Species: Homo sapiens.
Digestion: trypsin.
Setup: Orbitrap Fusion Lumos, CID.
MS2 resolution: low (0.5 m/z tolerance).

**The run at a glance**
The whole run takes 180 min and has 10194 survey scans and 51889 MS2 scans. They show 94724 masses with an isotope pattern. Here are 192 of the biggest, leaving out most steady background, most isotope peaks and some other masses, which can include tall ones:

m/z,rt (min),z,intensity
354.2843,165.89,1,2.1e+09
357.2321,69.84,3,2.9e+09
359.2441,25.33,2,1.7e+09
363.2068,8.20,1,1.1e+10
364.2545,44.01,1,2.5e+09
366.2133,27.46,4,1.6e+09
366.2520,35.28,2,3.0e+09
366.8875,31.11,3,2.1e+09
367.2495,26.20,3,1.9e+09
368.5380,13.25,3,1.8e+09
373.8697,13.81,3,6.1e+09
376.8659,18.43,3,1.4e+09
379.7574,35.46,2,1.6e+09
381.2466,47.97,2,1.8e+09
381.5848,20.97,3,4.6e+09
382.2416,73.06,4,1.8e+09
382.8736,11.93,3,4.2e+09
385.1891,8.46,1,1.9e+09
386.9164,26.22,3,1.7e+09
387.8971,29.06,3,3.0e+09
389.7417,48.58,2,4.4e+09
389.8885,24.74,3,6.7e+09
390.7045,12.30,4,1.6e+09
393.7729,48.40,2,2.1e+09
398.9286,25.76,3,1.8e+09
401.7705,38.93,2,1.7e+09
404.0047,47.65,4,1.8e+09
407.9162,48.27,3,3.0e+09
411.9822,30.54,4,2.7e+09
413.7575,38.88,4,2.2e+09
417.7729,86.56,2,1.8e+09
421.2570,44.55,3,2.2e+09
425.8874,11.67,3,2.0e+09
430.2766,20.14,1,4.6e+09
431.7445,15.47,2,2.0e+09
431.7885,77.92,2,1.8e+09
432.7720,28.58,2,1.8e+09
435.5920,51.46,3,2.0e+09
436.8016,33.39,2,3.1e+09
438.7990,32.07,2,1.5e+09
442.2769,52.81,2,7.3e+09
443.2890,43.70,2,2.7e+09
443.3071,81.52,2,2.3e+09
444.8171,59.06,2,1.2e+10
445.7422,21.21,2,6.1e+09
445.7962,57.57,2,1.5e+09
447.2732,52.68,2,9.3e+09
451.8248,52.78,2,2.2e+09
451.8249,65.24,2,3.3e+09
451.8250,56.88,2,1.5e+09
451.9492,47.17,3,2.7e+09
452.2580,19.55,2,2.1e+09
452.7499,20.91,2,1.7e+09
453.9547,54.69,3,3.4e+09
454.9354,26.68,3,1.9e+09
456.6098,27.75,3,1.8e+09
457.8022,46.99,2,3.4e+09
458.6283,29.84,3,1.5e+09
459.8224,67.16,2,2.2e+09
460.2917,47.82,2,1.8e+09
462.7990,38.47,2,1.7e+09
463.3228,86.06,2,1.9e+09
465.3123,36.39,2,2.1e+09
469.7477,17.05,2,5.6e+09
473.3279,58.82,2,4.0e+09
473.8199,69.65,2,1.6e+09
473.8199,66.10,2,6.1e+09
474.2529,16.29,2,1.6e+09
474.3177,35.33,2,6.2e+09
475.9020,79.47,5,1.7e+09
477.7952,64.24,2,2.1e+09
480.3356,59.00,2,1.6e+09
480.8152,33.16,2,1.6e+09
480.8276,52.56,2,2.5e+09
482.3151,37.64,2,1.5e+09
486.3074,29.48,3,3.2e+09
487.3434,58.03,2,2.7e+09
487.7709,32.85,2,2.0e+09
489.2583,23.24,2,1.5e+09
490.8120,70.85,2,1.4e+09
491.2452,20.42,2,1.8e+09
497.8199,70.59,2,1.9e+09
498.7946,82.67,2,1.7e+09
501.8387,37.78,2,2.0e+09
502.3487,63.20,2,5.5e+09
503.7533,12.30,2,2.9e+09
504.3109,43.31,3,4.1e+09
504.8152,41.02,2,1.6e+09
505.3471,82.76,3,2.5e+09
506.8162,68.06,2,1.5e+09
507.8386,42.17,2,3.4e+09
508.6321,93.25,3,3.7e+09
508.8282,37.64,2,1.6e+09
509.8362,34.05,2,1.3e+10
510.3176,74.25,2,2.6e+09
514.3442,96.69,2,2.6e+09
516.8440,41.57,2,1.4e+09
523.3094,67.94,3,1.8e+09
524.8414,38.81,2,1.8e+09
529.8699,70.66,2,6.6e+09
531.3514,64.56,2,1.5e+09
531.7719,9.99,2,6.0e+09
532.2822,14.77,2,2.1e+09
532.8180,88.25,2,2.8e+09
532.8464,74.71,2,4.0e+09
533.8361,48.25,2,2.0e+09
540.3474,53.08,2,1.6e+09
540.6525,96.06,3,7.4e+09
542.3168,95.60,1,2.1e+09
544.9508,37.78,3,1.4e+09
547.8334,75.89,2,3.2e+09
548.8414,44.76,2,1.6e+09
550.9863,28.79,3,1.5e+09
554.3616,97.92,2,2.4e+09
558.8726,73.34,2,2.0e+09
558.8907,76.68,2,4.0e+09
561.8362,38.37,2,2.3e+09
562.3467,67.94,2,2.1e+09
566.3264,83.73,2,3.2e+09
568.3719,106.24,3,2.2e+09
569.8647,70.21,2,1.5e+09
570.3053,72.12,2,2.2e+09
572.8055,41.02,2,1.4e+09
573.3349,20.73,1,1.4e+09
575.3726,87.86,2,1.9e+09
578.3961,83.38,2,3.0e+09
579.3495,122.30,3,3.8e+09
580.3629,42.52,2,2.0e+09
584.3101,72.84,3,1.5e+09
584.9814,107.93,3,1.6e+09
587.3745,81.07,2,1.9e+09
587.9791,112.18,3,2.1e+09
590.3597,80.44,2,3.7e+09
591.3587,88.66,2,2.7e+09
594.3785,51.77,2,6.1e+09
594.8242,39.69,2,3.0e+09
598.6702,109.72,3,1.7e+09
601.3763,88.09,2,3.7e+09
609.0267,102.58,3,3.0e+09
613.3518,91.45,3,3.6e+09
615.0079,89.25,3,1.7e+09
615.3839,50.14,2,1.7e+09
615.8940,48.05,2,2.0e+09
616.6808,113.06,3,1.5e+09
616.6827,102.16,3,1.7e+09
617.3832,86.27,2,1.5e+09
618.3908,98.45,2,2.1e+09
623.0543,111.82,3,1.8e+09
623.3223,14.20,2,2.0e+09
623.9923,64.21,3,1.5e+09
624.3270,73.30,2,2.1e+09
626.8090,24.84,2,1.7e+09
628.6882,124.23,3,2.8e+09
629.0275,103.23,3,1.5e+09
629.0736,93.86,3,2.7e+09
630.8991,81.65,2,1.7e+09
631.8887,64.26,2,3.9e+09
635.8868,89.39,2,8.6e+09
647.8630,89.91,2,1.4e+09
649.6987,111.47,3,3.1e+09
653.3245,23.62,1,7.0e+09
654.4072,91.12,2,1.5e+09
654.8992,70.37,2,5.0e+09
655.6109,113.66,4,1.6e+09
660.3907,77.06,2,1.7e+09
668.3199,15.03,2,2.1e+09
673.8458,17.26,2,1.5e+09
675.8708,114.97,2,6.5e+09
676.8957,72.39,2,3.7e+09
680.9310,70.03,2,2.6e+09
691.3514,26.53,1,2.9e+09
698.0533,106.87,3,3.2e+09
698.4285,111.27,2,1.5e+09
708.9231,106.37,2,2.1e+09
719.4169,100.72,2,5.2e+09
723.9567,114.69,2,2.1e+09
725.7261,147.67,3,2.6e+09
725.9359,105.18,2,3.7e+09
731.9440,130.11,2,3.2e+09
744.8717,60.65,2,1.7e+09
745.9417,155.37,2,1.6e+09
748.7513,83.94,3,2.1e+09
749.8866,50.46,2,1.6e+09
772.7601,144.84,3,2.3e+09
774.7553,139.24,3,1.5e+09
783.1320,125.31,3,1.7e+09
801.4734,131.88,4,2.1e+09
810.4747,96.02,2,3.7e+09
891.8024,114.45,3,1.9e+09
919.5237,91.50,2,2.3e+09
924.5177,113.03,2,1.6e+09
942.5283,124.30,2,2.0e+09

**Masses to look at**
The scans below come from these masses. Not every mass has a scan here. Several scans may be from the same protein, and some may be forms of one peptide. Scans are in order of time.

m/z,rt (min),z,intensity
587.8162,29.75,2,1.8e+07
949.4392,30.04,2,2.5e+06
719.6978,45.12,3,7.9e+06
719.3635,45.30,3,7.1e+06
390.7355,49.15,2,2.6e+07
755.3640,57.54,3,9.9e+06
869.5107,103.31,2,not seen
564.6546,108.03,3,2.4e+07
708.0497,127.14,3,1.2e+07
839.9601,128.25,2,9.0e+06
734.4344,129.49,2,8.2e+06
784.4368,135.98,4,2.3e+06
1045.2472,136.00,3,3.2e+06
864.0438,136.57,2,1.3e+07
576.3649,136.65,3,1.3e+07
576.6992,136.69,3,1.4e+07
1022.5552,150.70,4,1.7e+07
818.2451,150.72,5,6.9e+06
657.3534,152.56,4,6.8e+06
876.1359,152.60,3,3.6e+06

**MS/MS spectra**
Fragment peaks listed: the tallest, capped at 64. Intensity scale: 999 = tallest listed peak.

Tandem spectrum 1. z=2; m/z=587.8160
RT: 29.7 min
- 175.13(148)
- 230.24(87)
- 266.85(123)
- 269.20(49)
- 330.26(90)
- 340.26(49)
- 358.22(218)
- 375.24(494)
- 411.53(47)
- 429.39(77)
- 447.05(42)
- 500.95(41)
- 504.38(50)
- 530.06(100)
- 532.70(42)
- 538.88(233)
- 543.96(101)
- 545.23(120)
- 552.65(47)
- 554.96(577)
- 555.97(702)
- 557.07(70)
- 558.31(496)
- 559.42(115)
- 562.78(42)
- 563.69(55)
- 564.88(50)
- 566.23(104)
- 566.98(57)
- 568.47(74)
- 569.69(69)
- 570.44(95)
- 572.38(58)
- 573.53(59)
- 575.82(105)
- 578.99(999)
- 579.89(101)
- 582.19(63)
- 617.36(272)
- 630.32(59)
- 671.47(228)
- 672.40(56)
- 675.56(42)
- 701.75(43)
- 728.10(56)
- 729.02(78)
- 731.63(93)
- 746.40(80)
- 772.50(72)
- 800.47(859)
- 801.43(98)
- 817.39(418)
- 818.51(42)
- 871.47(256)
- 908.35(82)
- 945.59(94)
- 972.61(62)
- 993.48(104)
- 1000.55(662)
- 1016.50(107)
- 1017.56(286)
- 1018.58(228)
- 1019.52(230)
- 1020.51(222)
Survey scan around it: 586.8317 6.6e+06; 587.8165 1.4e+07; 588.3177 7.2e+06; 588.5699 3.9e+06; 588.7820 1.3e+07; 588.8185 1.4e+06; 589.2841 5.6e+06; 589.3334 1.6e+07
Candidate: [+229.1629]-QAEIEAER [99%]
Annotation:
* 175.13 = y1
* 375.24 = y3
* 504.38 = y4
* 617.36 = y5
* 746.40 = y6
* 817.39 = y7
* 358.22 = b1
* 429.39 = b2
* 558.31 = b3
* 671.47 = b4
* 800.47 = b5
* 871.47 = b6
* 1000.55 = b7
* 330.26 = a1
* 772.50 = a5
* 972.61 = a7
* 578.99 = p-H2O++
* 559.42 = b3 M+1
* 672.40 = b4 M+1
* 801.43 = b5 M+1
* 818.51 = y7 M+1

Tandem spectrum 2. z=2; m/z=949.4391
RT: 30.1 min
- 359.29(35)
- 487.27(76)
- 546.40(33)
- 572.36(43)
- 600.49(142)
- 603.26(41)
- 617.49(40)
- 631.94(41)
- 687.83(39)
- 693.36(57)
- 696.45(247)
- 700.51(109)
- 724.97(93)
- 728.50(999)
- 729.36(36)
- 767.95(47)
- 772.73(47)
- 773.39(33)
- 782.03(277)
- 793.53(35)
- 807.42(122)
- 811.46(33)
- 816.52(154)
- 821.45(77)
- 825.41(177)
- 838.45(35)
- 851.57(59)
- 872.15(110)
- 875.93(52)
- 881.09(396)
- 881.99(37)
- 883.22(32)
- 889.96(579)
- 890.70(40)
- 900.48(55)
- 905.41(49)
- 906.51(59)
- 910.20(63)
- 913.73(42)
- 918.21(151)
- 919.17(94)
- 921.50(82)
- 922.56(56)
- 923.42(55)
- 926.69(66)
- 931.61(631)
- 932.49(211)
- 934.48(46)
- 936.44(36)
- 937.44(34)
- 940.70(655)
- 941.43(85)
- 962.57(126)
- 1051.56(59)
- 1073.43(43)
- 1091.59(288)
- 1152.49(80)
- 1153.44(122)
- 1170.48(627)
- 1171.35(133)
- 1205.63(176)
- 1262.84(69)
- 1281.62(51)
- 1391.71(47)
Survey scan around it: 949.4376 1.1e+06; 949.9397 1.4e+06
Candidate: [+229.1629]-EQLQPHENGEGNSET [99%]
Annotation:
* 693.36 = y7
* 936.44 = y9
* 1073.43 = y10
* 1170.48 = y11
* 359.29 = b1
* 487.27 = b2
* 600.49 = b3
* 728.50 = b4
* 825.41 = b5
* 962.57 = b6
* 1091.59 = b7
* 1205.63 = b8
* 1391.71 = b10
* 696.45 = b10++
* 724.97 = b11++
* 782.03 = b12++
* 889.96 = b14++
* 1152.49 = y11-H2O
* 1153.44 = y11-NH3
* 1281.62 = y12-NH3
* 816.52 = b13-H2O++
* 881.09 = b14-H2O++
* 572.36 = a3
* 700.51 = a4
* 934.48 = a6
* 807.42 = y8 or b5-H2O
* 940.70 = p-H2O++
* 729.36 = b4 M+1
* 1171.35 = y11 M+1

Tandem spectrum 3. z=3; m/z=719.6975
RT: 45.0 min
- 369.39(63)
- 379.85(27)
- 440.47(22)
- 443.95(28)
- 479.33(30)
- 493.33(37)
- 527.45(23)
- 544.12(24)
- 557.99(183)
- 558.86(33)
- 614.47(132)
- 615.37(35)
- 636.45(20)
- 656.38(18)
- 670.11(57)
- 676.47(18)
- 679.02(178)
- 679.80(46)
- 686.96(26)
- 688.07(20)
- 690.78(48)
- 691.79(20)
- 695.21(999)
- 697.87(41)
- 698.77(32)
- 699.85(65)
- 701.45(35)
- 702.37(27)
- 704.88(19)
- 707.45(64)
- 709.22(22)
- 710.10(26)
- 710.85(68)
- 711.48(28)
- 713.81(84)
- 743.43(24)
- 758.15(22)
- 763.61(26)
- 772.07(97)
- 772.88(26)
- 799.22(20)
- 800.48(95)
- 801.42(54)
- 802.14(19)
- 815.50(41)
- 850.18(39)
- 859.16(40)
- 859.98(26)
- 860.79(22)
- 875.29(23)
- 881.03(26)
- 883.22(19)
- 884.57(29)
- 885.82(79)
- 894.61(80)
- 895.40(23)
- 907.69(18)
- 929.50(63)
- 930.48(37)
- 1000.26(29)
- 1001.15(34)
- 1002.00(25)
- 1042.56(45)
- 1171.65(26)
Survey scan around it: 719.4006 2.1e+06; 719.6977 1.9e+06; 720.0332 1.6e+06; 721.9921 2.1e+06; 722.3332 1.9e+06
Candidate: [+229.1629]-RDQEQVELEGESSAPPR at M+1 [99%]
Annotation:
* 369.39 = y3
* 440.47 = y4
* 527.45 = y5
* 743.43 = y7
* 800.48 = y8
* 929.50 = y9
* 1042.56 = y10
* 1171.65 = y11
* 557.99 = b7++
* 679.02 = b9++
* 707.45 = b10++
* 772.07 = b11++
* 815.50 = b12++
* 859.16 = b13++
* 894.61 = b14++
* 614.47 = y6 or b8++
* 713.81 = p-H2O+++
* 801.42 = y8 M+1
* 930.48 = y9 M+1

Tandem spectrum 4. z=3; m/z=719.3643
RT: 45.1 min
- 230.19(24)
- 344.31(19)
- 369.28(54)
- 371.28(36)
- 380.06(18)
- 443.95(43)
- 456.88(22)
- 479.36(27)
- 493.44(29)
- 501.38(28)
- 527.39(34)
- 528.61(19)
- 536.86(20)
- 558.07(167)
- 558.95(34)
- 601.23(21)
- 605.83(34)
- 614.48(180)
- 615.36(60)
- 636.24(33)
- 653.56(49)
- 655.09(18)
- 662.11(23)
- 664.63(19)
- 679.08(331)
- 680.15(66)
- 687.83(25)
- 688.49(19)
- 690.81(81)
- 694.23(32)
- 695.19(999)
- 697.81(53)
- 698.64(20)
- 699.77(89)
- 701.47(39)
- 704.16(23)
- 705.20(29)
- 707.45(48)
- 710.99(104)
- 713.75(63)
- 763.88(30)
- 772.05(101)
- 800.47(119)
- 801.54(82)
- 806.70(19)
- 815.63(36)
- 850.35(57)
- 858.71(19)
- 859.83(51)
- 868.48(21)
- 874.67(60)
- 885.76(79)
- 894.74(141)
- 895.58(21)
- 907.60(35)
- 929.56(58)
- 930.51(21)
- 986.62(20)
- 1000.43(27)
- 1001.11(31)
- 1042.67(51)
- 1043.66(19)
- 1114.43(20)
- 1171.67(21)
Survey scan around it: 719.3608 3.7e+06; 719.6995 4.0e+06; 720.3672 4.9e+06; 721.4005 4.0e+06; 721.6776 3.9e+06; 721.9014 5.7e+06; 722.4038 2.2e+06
Candidate: [+229.1629]-RDQEQVELEGESSAPPR [99%]
Annotation:
* 369.28 = y3
* 527.39 = y5
* 614.48 = y6
* 800.47 = y8
* 929.56 = y9
* 1042.67 = y10
* 1171.67 = y11
* 699.77 = y13++
* 501.38 = b2
* 443.95 = b5++
* 493.44 = b6++
* 558.07 = b7++
* 679.08 = b9++
* 707.45 = b10++
* 772.05 = b11++
* 815.63 = b12++
* 894.74 = b14++
* 690.81 = y13-H2O++
* 615.36 = y6 M+1
* 930.51 = y9 M+1
* 1043.66 = y10 M+1

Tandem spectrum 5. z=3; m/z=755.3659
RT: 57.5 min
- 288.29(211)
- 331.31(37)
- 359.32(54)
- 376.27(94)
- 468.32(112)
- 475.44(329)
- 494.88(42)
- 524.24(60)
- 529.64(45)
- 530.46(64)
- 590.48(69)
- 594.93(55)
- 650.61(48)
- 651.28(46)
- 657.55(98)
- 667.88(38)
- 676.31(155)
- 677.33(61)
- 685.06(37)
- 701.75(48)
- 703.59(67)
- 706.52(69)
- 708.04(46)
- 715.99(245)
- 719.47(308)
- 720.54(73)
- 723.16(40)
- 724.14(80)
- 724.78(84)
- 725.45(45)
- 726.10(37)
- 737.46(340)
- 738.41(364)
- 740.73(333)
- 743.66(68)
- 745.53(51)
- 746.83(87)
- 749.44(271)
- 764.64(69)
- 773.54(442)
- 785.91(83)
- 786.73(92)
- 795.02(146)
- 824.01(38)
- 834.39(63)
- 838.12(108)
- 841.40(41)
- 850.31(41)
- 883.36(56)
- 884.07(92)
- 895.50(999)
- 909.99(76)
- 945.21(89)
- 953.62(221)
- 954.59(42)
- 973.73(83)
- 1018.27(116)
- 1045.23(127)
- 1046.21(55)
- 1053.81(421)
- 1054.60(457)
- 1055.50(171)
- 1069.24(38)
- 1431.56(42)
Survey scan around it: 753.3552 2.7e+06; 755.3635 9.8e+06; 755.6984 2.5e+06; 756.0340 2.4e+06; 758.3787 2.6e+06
Candidate: no peptide assigned

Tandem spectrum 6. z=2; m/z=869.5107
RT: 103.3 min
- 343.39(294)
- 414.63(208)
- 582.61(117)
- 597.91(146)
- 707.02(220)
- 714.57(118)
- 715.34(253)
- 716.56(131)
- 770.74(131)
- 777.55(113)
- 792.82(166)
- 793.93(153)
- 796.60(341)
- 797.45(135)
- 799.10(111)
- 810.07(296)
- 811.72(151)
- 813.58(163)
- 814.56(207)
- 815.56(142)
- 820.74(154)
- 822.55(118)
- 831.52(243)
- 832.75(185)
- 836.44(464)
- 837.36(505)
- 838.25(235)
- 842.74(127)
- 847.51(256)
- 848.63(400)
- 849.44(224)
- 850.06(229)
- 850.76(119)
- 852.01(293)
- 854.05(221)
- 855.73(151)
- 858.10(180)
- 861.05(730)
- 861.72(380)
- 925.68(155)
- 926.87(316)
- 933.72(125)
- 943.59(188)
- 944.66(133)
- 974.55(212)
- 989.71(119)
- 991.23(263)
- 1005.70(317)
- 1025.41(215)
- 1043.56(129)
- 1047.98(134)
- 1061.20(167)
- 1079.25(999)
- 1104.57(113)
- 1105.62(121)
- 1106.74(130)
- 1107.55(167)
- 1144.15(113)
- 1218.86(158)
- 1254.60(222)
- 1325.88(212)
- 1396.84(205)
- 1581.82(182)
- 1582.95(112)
Candidate: [+229.1629]-LAATQVEYISGK[+229.1629] [90%]
Annotation:
* 796.60 = y5
* 343.39 = b1
* 714.57 = b5
* 813.58 = b6
* 1105.62 = b8
* 1218.86 = b9
* 797.45 = y5 M+1

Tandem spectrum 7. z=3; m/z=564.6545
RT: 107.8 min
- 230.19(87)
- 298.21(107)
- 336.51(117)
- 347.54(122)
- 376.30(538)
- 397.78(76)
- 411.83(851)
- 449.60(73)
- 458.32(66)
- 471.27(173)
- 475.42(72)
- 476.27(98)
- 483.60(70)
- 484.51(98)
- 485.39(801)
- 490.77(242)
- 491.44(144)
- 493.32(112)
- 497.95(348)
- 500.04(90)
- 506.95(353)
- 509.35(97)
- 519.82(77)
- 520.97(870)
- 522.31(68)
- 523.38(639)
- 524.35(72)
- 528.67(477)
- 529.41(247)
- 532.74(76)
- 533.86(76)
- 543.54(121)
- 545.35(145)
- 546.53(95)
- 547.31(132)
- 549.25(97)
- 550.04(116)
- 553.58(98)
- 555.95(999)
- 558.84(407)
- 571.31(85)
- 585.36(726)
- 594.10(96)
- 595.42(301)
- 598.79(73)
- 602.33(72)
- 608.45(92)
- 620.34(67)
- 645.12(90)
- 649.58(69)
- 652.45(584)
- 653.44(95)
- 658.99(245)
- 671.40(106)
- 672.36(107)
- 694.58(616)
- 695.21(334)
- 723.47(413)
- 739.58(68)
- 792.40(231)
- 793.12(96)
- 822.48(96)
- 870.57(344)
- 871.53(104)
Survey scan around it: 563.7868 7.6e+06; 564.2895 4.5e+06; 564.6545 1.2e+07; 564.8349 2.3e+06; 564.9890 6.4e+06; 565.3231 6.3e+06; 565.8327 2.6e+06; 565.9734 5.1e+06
Candidate: [+229.1629]-LDHVQFAEFK[+229.1629] [99%]
Annotation:
* 376.30 = y1
* 523.38 = y2
* 652.45 = y3
* 723.47 = y4
* 870.57 = y5
* 500.04 = y6++
* 549.25 = y7++
* 458.32 = b2
* 595.42 = b3
* 298.21 = b3++
* 694.58 = b4
* 822.48 = b5
* 411.83 = b5++
* 485.39 = b6++
* 520.97 = b7++
* 585.36 = b8++
* 658.99 = b9++
* 558.84 = p-H2O+++
* 524.35 = y2 M+1
* 653.44 = y3 M+1
* 871.53 = y5 M+1

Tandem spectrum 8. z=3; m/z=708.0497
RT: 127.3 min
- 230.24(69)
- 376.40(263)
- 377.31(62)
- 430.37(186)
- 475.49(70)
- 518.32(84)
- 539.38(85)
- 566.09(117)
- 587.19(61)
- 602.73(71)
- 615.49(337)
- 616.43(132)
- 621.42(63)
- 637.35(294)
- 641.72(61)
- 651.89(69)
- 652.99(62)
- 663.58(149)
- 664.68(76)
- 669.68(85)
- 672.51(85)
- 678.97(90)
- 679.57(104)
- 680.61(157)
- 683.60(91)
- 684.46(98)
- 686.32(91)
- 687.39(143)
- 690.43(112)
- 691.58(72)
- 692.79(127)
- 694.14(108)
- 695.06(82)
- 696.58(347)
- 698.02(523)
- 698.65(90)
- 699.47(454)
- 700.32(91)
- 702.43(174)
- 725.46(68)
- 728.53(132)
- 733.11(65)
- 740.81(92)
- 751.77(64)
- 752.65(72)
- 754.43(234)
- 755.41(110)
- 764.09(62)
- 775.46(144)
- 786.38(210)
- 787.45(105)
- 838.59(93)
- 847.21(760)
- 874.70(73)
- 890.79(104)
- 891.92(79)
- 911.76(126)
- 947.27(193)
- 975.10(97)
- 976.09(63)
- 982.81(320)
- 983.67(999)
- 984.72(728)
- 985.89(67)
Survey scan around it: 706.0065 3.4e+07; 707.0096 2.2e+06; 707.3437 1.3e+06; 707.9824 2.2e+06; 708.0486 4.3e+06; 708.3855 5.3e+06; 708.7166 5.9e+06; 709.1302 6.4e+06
Candidate: [+229.1629]-AEPMQWASLELPAAK[+229.1629] with a sodium ion in place of a proton (+21.982 Da); the site is not settled [90%]
Annotation:
* 376.40 = y1
* 518.32 = y3
* 615.49 = y4
* 728.53 = y5
* 733.11 = y11++
* 847.21 = y13++
* 911.76 = y14++
* 430.37 = b2
* 786.38 = b5
* 566.09 = b8++
* 698.02 = b10++
* 754.43 = b11++
* 702.43 = p-H2O+++
* 377.31 = y1 M+1
* 616.43 = y4 M+1
* 787.45 = b5 M+1

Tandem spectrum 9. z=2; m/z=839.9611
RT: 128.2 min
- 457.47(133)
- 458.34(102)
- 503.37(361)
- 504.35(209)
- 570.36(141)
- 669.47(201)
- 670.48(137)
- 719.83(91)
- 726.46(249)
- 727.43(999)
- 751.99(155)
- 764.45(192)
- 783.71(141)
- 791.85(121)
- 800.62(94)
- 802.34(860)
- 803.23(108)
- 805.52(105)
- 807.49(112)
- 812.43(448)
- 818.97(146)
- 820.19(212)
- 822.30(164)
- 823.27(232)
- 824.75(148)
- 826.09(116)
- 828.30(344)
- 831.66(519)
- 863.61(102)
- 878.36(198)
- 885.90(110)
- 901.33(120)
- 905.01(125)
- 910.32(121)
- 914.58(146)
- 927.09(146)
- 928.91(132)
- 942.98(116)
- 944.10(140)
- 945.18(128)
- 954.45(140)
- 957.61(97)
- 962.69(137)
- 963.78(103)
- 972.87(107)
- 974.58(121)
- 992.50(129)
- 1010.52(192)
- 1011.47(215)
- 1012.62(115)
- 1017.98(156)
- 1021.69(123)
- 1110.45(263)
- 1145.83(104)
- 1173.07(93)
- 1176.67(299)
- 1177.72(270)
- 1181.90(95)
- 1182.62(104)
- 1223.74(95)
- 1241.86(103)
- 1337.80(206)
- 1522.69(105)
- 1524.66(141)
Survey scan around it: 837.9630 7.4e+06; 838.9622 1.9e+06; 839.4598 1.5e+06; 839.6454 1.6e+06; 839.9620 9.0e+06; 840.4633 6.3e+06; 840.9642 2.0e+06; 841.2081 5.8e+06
Candidate: [+229.1629]-LNLVGGMFDTVQR [99%]
Annotation:
* 503.37 = y4
* 1010.52 = y9
* 457.47 = b2
* 570.36 = b3
* 669.47 = b4
* 726.46 = b5
* 914.58 = b7
* 1176.67 = b9
* 992.50 = y9-H2O
* 1177.72 = b9 M+1

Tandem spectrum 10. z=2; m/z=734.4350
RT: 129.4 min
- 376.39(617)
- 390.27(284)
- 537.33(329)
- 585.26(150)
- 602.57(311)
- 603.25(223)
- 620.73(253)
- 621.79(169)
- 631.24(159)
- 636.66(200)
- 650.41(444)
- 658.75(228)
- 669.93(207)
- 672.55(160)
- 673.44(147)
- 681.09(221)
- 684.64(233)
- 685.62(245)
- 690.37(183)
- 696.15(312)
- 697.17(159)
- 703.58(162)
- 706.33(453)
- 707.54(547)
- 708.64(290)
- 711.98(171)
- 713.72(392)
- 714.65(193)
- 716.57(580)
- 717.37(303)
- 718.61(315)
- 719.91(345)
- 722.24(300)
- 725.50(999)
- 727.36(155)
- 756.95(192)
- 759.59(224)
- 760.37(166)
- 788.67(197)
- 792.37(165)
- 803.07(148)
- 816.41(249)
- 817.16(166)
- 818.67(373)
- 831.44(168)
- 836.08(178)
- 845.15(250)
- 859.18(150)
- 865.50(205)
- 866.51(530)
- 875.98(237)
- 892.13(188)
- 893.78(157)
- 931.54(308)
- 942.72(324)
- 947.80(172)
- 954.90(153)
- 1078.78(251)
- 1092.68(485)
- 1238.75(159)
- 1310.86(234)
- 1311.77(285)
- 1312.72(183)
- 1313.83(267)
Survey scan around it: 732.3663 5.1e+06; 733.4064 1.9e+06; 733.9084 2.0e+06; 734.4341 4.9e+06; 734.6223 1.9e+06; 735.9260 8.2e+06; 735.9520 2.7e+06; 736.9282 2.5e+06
Candidate: [+229.1629]-C[+57.0215]FLSELIK[+229.1629] [90%]
Annotation:
* 376.39 = y1
* 602.57 = y3
* 818.67 = y5
* 931.54 = y6
* 1078.78 = y7
* 390.27 = b1
* 537.33 = b2
* 650.41 = b3
* 866.51 = b5
* 1092.68 = b7
* 725.50 = p-H2O++

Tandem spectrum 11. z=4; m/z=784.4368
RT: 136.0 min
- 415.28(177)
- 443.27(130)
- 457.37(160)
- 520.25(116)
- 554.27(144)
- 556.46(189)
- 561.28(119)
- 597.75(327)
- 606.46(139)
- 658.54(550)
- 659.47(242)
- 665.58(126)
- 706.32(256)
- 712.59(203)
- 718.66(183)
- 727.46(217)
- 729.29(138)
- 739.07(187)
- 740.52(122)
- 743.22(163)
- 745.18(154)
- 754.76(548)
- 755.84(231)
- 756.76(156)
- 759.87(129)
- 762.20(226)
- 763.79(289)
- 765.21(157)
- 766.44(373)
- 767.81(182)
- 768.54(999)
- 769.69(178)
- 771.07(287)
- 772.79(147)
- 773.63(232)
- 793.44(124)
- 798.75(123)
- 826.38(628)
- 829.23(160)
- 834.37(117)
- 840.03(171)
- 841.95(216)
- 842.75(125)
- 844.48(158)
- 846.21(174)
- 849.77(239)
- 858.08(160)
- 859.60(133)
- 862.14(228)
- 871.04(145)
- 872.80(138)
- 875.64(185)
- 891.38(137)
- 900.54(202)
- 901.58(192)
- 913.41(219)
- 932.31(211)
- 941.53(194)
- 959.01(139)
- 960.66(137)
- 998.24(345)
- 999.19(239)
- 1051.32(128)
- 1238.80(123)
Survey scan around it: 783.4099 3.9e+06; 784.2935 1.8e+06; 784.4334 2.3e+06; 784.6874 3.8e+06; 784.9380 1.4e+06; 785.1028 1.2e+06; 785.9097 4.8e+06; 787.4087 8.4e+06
Candidate: [+229.1629]-NAFPLGAPTLVTSQATTLSTFQPANK[+229.1629] at M+1 [90%]
Annotation:
* 561.28 = y3
* 658.54 = y4
* 754.76 = y12++
* 862.14 = y14++
* 415.28 = b2
* 900.54 = b7
* 849.77 = b15++
* 768.54 = y5-H2O
* 998.24 = b18-H2O++
* 769.69 = y5-H2O M+1

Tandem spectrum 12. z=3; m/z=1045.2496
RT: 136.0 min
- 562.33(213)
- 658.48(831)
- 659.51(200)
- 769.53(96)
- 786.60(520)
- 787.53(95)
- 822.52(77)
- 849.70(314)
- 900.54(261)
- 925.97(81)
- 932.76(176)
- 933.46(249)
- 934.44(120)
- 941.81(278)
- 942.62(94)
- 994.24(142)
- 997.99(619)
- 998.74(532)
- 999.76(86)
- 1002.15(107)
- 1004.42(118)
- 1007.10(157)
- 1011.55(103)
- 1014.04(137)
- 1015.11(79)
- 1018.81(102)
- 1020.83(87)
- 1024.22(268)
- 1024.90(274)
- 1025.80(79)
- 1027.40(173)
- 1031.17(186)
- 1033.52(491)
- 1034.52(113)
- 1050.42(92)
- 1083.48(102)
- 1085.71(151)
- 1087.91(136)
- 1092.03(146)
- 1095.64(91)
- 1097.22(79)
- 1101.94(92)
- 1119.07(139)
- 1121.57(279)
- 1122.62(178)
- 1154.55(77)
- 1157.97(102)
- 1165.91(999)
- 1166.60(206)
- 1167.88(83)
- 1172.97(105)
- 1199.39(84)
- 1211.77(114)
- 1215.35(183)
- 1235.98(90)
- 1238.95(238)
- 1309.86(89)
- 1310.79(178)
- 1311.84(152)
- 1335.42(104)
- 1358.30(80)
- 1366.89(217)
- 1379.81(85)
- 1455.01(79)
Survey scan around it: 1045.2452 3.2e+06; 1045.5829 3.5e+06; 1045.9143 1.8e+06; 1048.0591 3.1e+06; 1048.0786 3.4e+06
Candidate: [+229.1629]-NAFPLGAPTLVTSQATTLSTFQPANK[+229.1629] [99%]
Annotation:
* 658.48 = y4
* 786.60 = y5
* 933.46 = y6
* 1121.57 = y8
* 1018.81 = y17++
* 562.33 = b3
* 900.54 = b7
* 1211.77 = b10
* 1310.79 = b11
* 849.70 = b15++
* 1007.10 = b18++
* 1379.81 = b25++
* 997.99 = b18-H2O++
* 1165.91 = b21-H2O++
* 787.53 = y5 M+1
* 934.44 = y6 M+1
* 1122.62 = y8 M+1
* 1311.84 = b11 M+1

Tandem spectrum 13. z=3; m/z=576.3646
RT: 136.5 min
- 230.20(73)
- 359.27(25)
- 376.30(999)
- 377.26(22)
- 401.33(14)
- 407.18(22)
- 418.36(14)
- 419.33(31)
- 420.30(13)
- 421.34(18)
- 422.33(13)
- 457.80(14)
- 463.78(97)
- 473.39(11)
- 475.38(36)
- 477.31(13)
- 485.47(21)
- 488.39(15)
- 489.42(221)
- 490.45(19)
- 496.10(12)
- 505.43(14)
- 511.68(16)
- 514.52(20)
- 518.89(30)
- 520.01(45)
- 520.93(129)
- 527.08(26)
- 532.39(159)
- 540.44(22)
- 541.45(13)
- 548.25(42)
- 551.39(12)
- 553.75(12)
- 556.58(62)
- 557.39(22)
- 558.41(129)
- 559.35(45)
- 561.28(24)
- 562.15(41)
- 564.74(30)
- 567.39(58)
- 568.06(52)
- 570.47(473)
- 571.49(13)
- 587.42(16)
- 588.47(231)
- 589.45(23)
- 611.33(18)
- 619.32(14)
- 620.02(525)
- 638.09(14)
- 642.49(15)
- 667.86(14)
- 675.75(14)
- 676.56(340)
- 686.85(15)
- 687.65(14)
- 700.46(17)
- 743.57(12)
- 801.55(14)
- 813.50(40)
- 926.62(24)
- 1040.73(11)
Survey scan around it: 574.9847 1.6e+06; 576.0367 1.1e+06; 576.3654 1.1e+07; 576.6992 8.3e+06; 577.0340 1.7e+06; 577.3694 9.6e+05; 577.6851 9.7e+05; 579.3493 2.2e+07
Candidate: [+229.1629]-EVGNALLNVVLK[+229.1629] [99%]
Annotation:
* 376.30 = y1
* 489.42 = y2
* 588.47 = y3
* 813.50 = b6
* 407.18 = b6++
* 926.62 = b7
* 463.78 = b7++
* 520.93 = b8++
* 620.02 = b10++
* 676.56 = b11++
* 377.26 = y1 M+1
* 490.45 = y2 M+1
* 589.45 = y3 M+1

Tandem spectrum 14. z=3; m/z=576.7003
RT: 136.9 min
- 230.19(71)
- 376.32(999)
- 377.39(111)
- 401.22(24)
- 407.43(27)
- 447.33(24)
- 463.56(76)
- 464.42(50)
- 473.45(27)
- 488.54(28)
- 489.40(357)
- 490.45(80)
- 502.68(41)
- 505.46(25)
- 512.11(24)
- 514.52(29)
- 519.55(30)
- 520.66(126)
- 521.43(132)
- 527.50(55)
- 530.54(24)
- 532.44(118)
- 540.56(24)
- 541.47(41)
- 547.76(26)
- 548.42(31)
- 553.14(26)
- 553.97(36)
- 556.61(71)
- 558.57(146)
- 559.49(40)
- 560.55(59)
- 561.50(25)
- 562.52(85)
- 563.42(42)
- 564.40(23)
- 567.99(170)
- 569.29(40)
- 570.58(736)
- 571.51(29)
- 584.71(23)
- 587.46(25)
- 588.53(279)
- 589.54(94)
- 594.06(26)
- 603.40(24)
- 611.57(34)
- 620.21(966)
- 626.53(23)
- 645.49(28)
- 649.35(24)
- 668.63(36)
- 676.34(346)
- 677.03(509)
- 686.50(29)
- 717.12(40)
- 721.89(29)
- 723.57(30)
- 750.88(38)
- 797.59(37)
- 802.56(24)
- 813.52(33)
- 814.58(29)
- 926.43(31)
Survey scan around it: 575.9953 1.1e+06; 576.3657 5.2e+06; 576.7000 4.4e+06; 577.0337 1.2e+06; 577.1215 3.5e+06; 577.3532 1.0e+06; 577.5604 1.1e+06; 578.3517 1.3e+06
Candidate: [+229.1629]-EVGNALLNVVLK[+229.1629] at M+1 [99%]
Annotation:
* 376.32 = y1
* 489.40 = y2
* 588.53 = y3
* 514.52 = y7++
* 813.52 = b6
* 926.43 = b7
* 520.66 = b8++
* 620.21 = b10++
* 676.34 = b11++
* 377.39 = y1 M+1
* 490.45 = y2 M+1
* 589.54 = y3 M+1

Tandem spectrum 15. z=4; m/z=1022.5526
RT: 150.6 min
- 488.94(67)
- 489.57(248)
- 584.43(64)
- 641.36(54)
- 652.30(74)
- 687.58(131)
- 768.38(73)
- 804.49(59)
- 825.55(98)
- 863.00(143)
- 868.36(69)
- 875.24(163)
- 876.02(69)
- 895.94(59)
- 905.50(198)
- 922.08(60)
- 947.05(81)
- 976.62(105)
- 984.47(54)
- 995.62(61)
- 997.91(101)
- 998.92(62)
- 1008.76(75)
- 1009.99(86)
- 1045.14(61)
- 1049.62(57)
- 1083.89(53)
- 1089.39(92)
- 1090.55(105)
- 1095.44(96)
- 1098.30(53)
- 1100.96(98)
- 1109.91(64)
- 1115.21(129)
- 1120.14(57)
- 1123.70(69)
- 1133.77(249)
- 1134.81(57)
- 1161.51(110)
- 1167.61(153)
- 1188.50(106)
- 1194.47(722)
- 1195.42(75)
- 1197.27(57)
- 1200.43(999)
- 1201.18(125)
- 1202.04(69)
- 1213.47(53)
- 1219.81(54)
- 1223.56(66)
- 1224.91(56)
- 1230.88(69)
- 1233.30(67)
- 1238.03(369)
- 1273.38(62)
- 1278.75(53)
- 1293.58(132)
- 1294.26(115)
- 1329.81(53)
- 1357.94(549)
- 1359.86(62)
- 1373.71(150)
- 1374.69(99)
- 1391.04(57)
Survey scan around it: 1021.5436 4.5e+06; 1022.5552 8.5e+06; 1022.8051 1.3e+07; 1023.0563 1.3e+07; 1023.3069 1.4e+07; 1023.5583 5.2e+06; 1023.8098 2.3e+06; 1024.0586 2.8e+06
Candidate: [+229.1629]-LHLGIPEAVFVEDVDSFMK[+229.1629]QPGNETADTVLK[+229.1629] [99%]
Annotation:
* 489.57 = y2
* 804.49 = y5
* 976.62 = y7
* 488.94 = y7++
* 1373.71 = y11
* 687.58 = y11++
* 1009.99 = y23+++
* 825.55 = b13++
* 1049.62 = b17++
* 1115.21 = b18++
* 1293.58 = b19++
* 863.00 = b19+++
* 1357.94 = b20++
* 905.50 = b20+++
* 1095.44 = b26+++
* 1133.77 = b27+++
* 1167.61 = b28+++
* 1200.43 = b29+++
* 1238.03 = b30+++
* 1194.47 = b29-H2O+++
* 875.24 = b14++ or y6
* 1374.69 = y11 M+1

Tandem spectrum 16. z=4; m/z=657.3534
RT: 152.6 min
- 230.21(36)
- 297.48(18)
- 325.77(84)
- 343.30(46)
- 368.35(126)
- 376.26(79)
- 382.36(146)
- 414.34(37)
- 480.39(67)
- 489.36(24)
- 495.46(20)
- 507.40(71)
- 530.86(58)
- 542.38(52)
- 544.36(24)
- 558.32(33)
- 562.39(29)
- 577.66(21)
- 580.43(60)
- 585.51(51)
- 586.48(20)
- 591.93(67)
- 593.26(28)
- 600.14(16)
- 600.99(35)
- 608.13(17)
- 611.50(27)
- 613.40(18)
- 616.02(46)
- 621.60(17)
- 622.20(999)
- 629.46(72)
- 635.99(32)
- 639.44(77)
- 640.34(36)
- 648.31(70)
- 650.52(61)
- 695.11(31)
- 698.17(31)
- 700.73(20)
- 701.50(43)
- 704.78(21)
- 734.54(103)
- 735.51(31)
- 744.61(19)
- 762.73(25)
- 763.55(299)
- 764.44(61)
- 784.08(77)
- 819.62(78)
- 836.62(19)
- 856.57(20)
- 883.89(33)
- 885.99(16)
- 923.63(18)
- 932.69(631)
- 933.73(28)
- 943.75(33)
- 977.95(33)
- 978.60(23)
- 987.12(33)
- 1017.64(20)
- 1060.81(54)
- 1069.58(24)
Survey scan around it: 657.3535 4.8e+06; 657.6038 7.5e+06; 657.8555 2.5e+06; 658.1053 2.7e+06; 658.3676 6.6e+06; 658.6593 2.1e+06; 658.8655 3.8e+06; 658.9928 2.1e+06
Candidate: [+229.1629]-LHLGIPEAVFVEDVDSFMK[+229.1629] with a sodium ion in place of a proton (+21.982 Da); the site is not settled [90%]
Annotation:
* 376.26 = y1
* 507.40 = y2
* 734.54 = y10++
* 784.08 = y11++
* 819.62 = y12++
* 932.69 = y14++
* 343.30 = b1
* 480.39 = b2
* 650.52 = b4
* 325.77 = b4++
* 763.55 = b5
* 382.36 = b5++
* 530.86 = b8++
* 580.43 = b9++
* 943.75 = b15++
* 987.12 = b16++
* 489.36 = y2-H2O
* 764.44 = b5 M+1

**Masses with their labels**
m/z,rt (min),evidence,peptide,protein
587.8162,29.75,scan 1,[+229.1629]-QAEIEAER,MED12 (or a close relative)
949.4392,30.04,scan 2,[+229.1629]-EQLQPHENGEGNSET,ITGAV
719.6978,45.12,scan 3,[+229.1629]-RDQEQVELEGESSAPPR at M+1,DDA1
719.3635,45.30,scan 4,[+229.1629]-RDQEQVELEGESSAPPR,DDA1
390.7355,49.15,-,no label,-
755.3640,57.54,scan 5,no label,-
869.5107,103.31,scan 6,[+229.1629]-LAATQVEYISGK[+229.1629],THUMPD2
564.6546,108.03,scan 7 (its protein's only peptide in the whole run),[+229.1629]-LDHVQFAEFK[+229.1629],RSBN1L (rests on one peptide)
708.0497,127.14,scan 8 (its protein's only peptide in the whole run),"[+229.1629]-AEPMQWASLELPAAK[+229.1629] and a sodium ion in place of a proton (+21.982 Da), position not fixed by the fragments",CHORDC1 (rests on one peptide)
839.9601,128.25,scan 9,[+229.1629]-LNLVGGMFDTVQR,MED12 (or a close relative)
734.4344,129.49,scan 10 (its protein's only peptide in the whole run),[+229.1629]-C[+57.0215]FLSELIK[+229.1629],FAM86B1 (or a close relative) (rests on one peptide)
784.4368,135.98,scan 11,[+229.1629]-NAFPLGAPTLVTSQATTLSTFQPANK[+229.1629] at M+1,ANKHD1
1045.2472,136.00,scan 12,[+229.1629]-NAFPLGAPTLVTSQATTLSTFQPANK[+229.1629],ANKHD1
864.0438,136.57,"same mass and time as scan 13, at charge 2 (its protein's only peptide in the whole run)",[+229.1629]-EVGNALLNVVLK[+229.1629],MED23 (rests on one peptide)
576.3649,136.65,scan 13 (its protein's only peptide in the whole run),[+229.1629]-EVGNALLNVVLK[+229.1629],MED23 (rests on one peptide)
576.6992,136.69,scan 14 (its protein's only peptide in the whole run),[+229.1629]-EVGNALLNVVLK[+229.1629] at M+1,MED23 (rests on one peptide)
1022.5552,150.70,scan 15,[+229.1629]-LHLGIPEAVFVEDVDSFMK[+229.1629]QPGNETADTVLK[+229.1629],VBP1
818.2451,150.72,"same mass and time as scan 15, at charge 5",[+229.1629]-LHLGIPEAVFVEDVDSFMK[+229.1629]QPGNETADTVLK[+229.1629],VBP1
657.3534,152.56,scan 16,"[+229.1629]-LHLGIPEAVFVEDVDSFMK[+229.1629], carrying a sodium ion in place of a proton (+21.982 Da) at an undetermined site",VBP1
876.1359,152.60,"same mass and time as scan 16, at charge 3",[+229.1629]-LHLGIPEAVFVEDVDSFMK[+229.1629] with a sodium ion in place of a proton (+21.982 Da); the site is not settled,VBP1

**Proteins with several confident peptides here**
- Scans 1 and 9: 2 peptides of Mediator of RNA polymerase II transcription subunit 12 (MED12, Q93074). These scans cover residues 533-540 and 1537-1549 of its 2177 residues. Each could also come from a close relative.
- Scans 15 and 16: 2 peptides of Prefoldin subunit 3 (VBP1, P61758). These scans cover residues 21-51 of its 197 residues.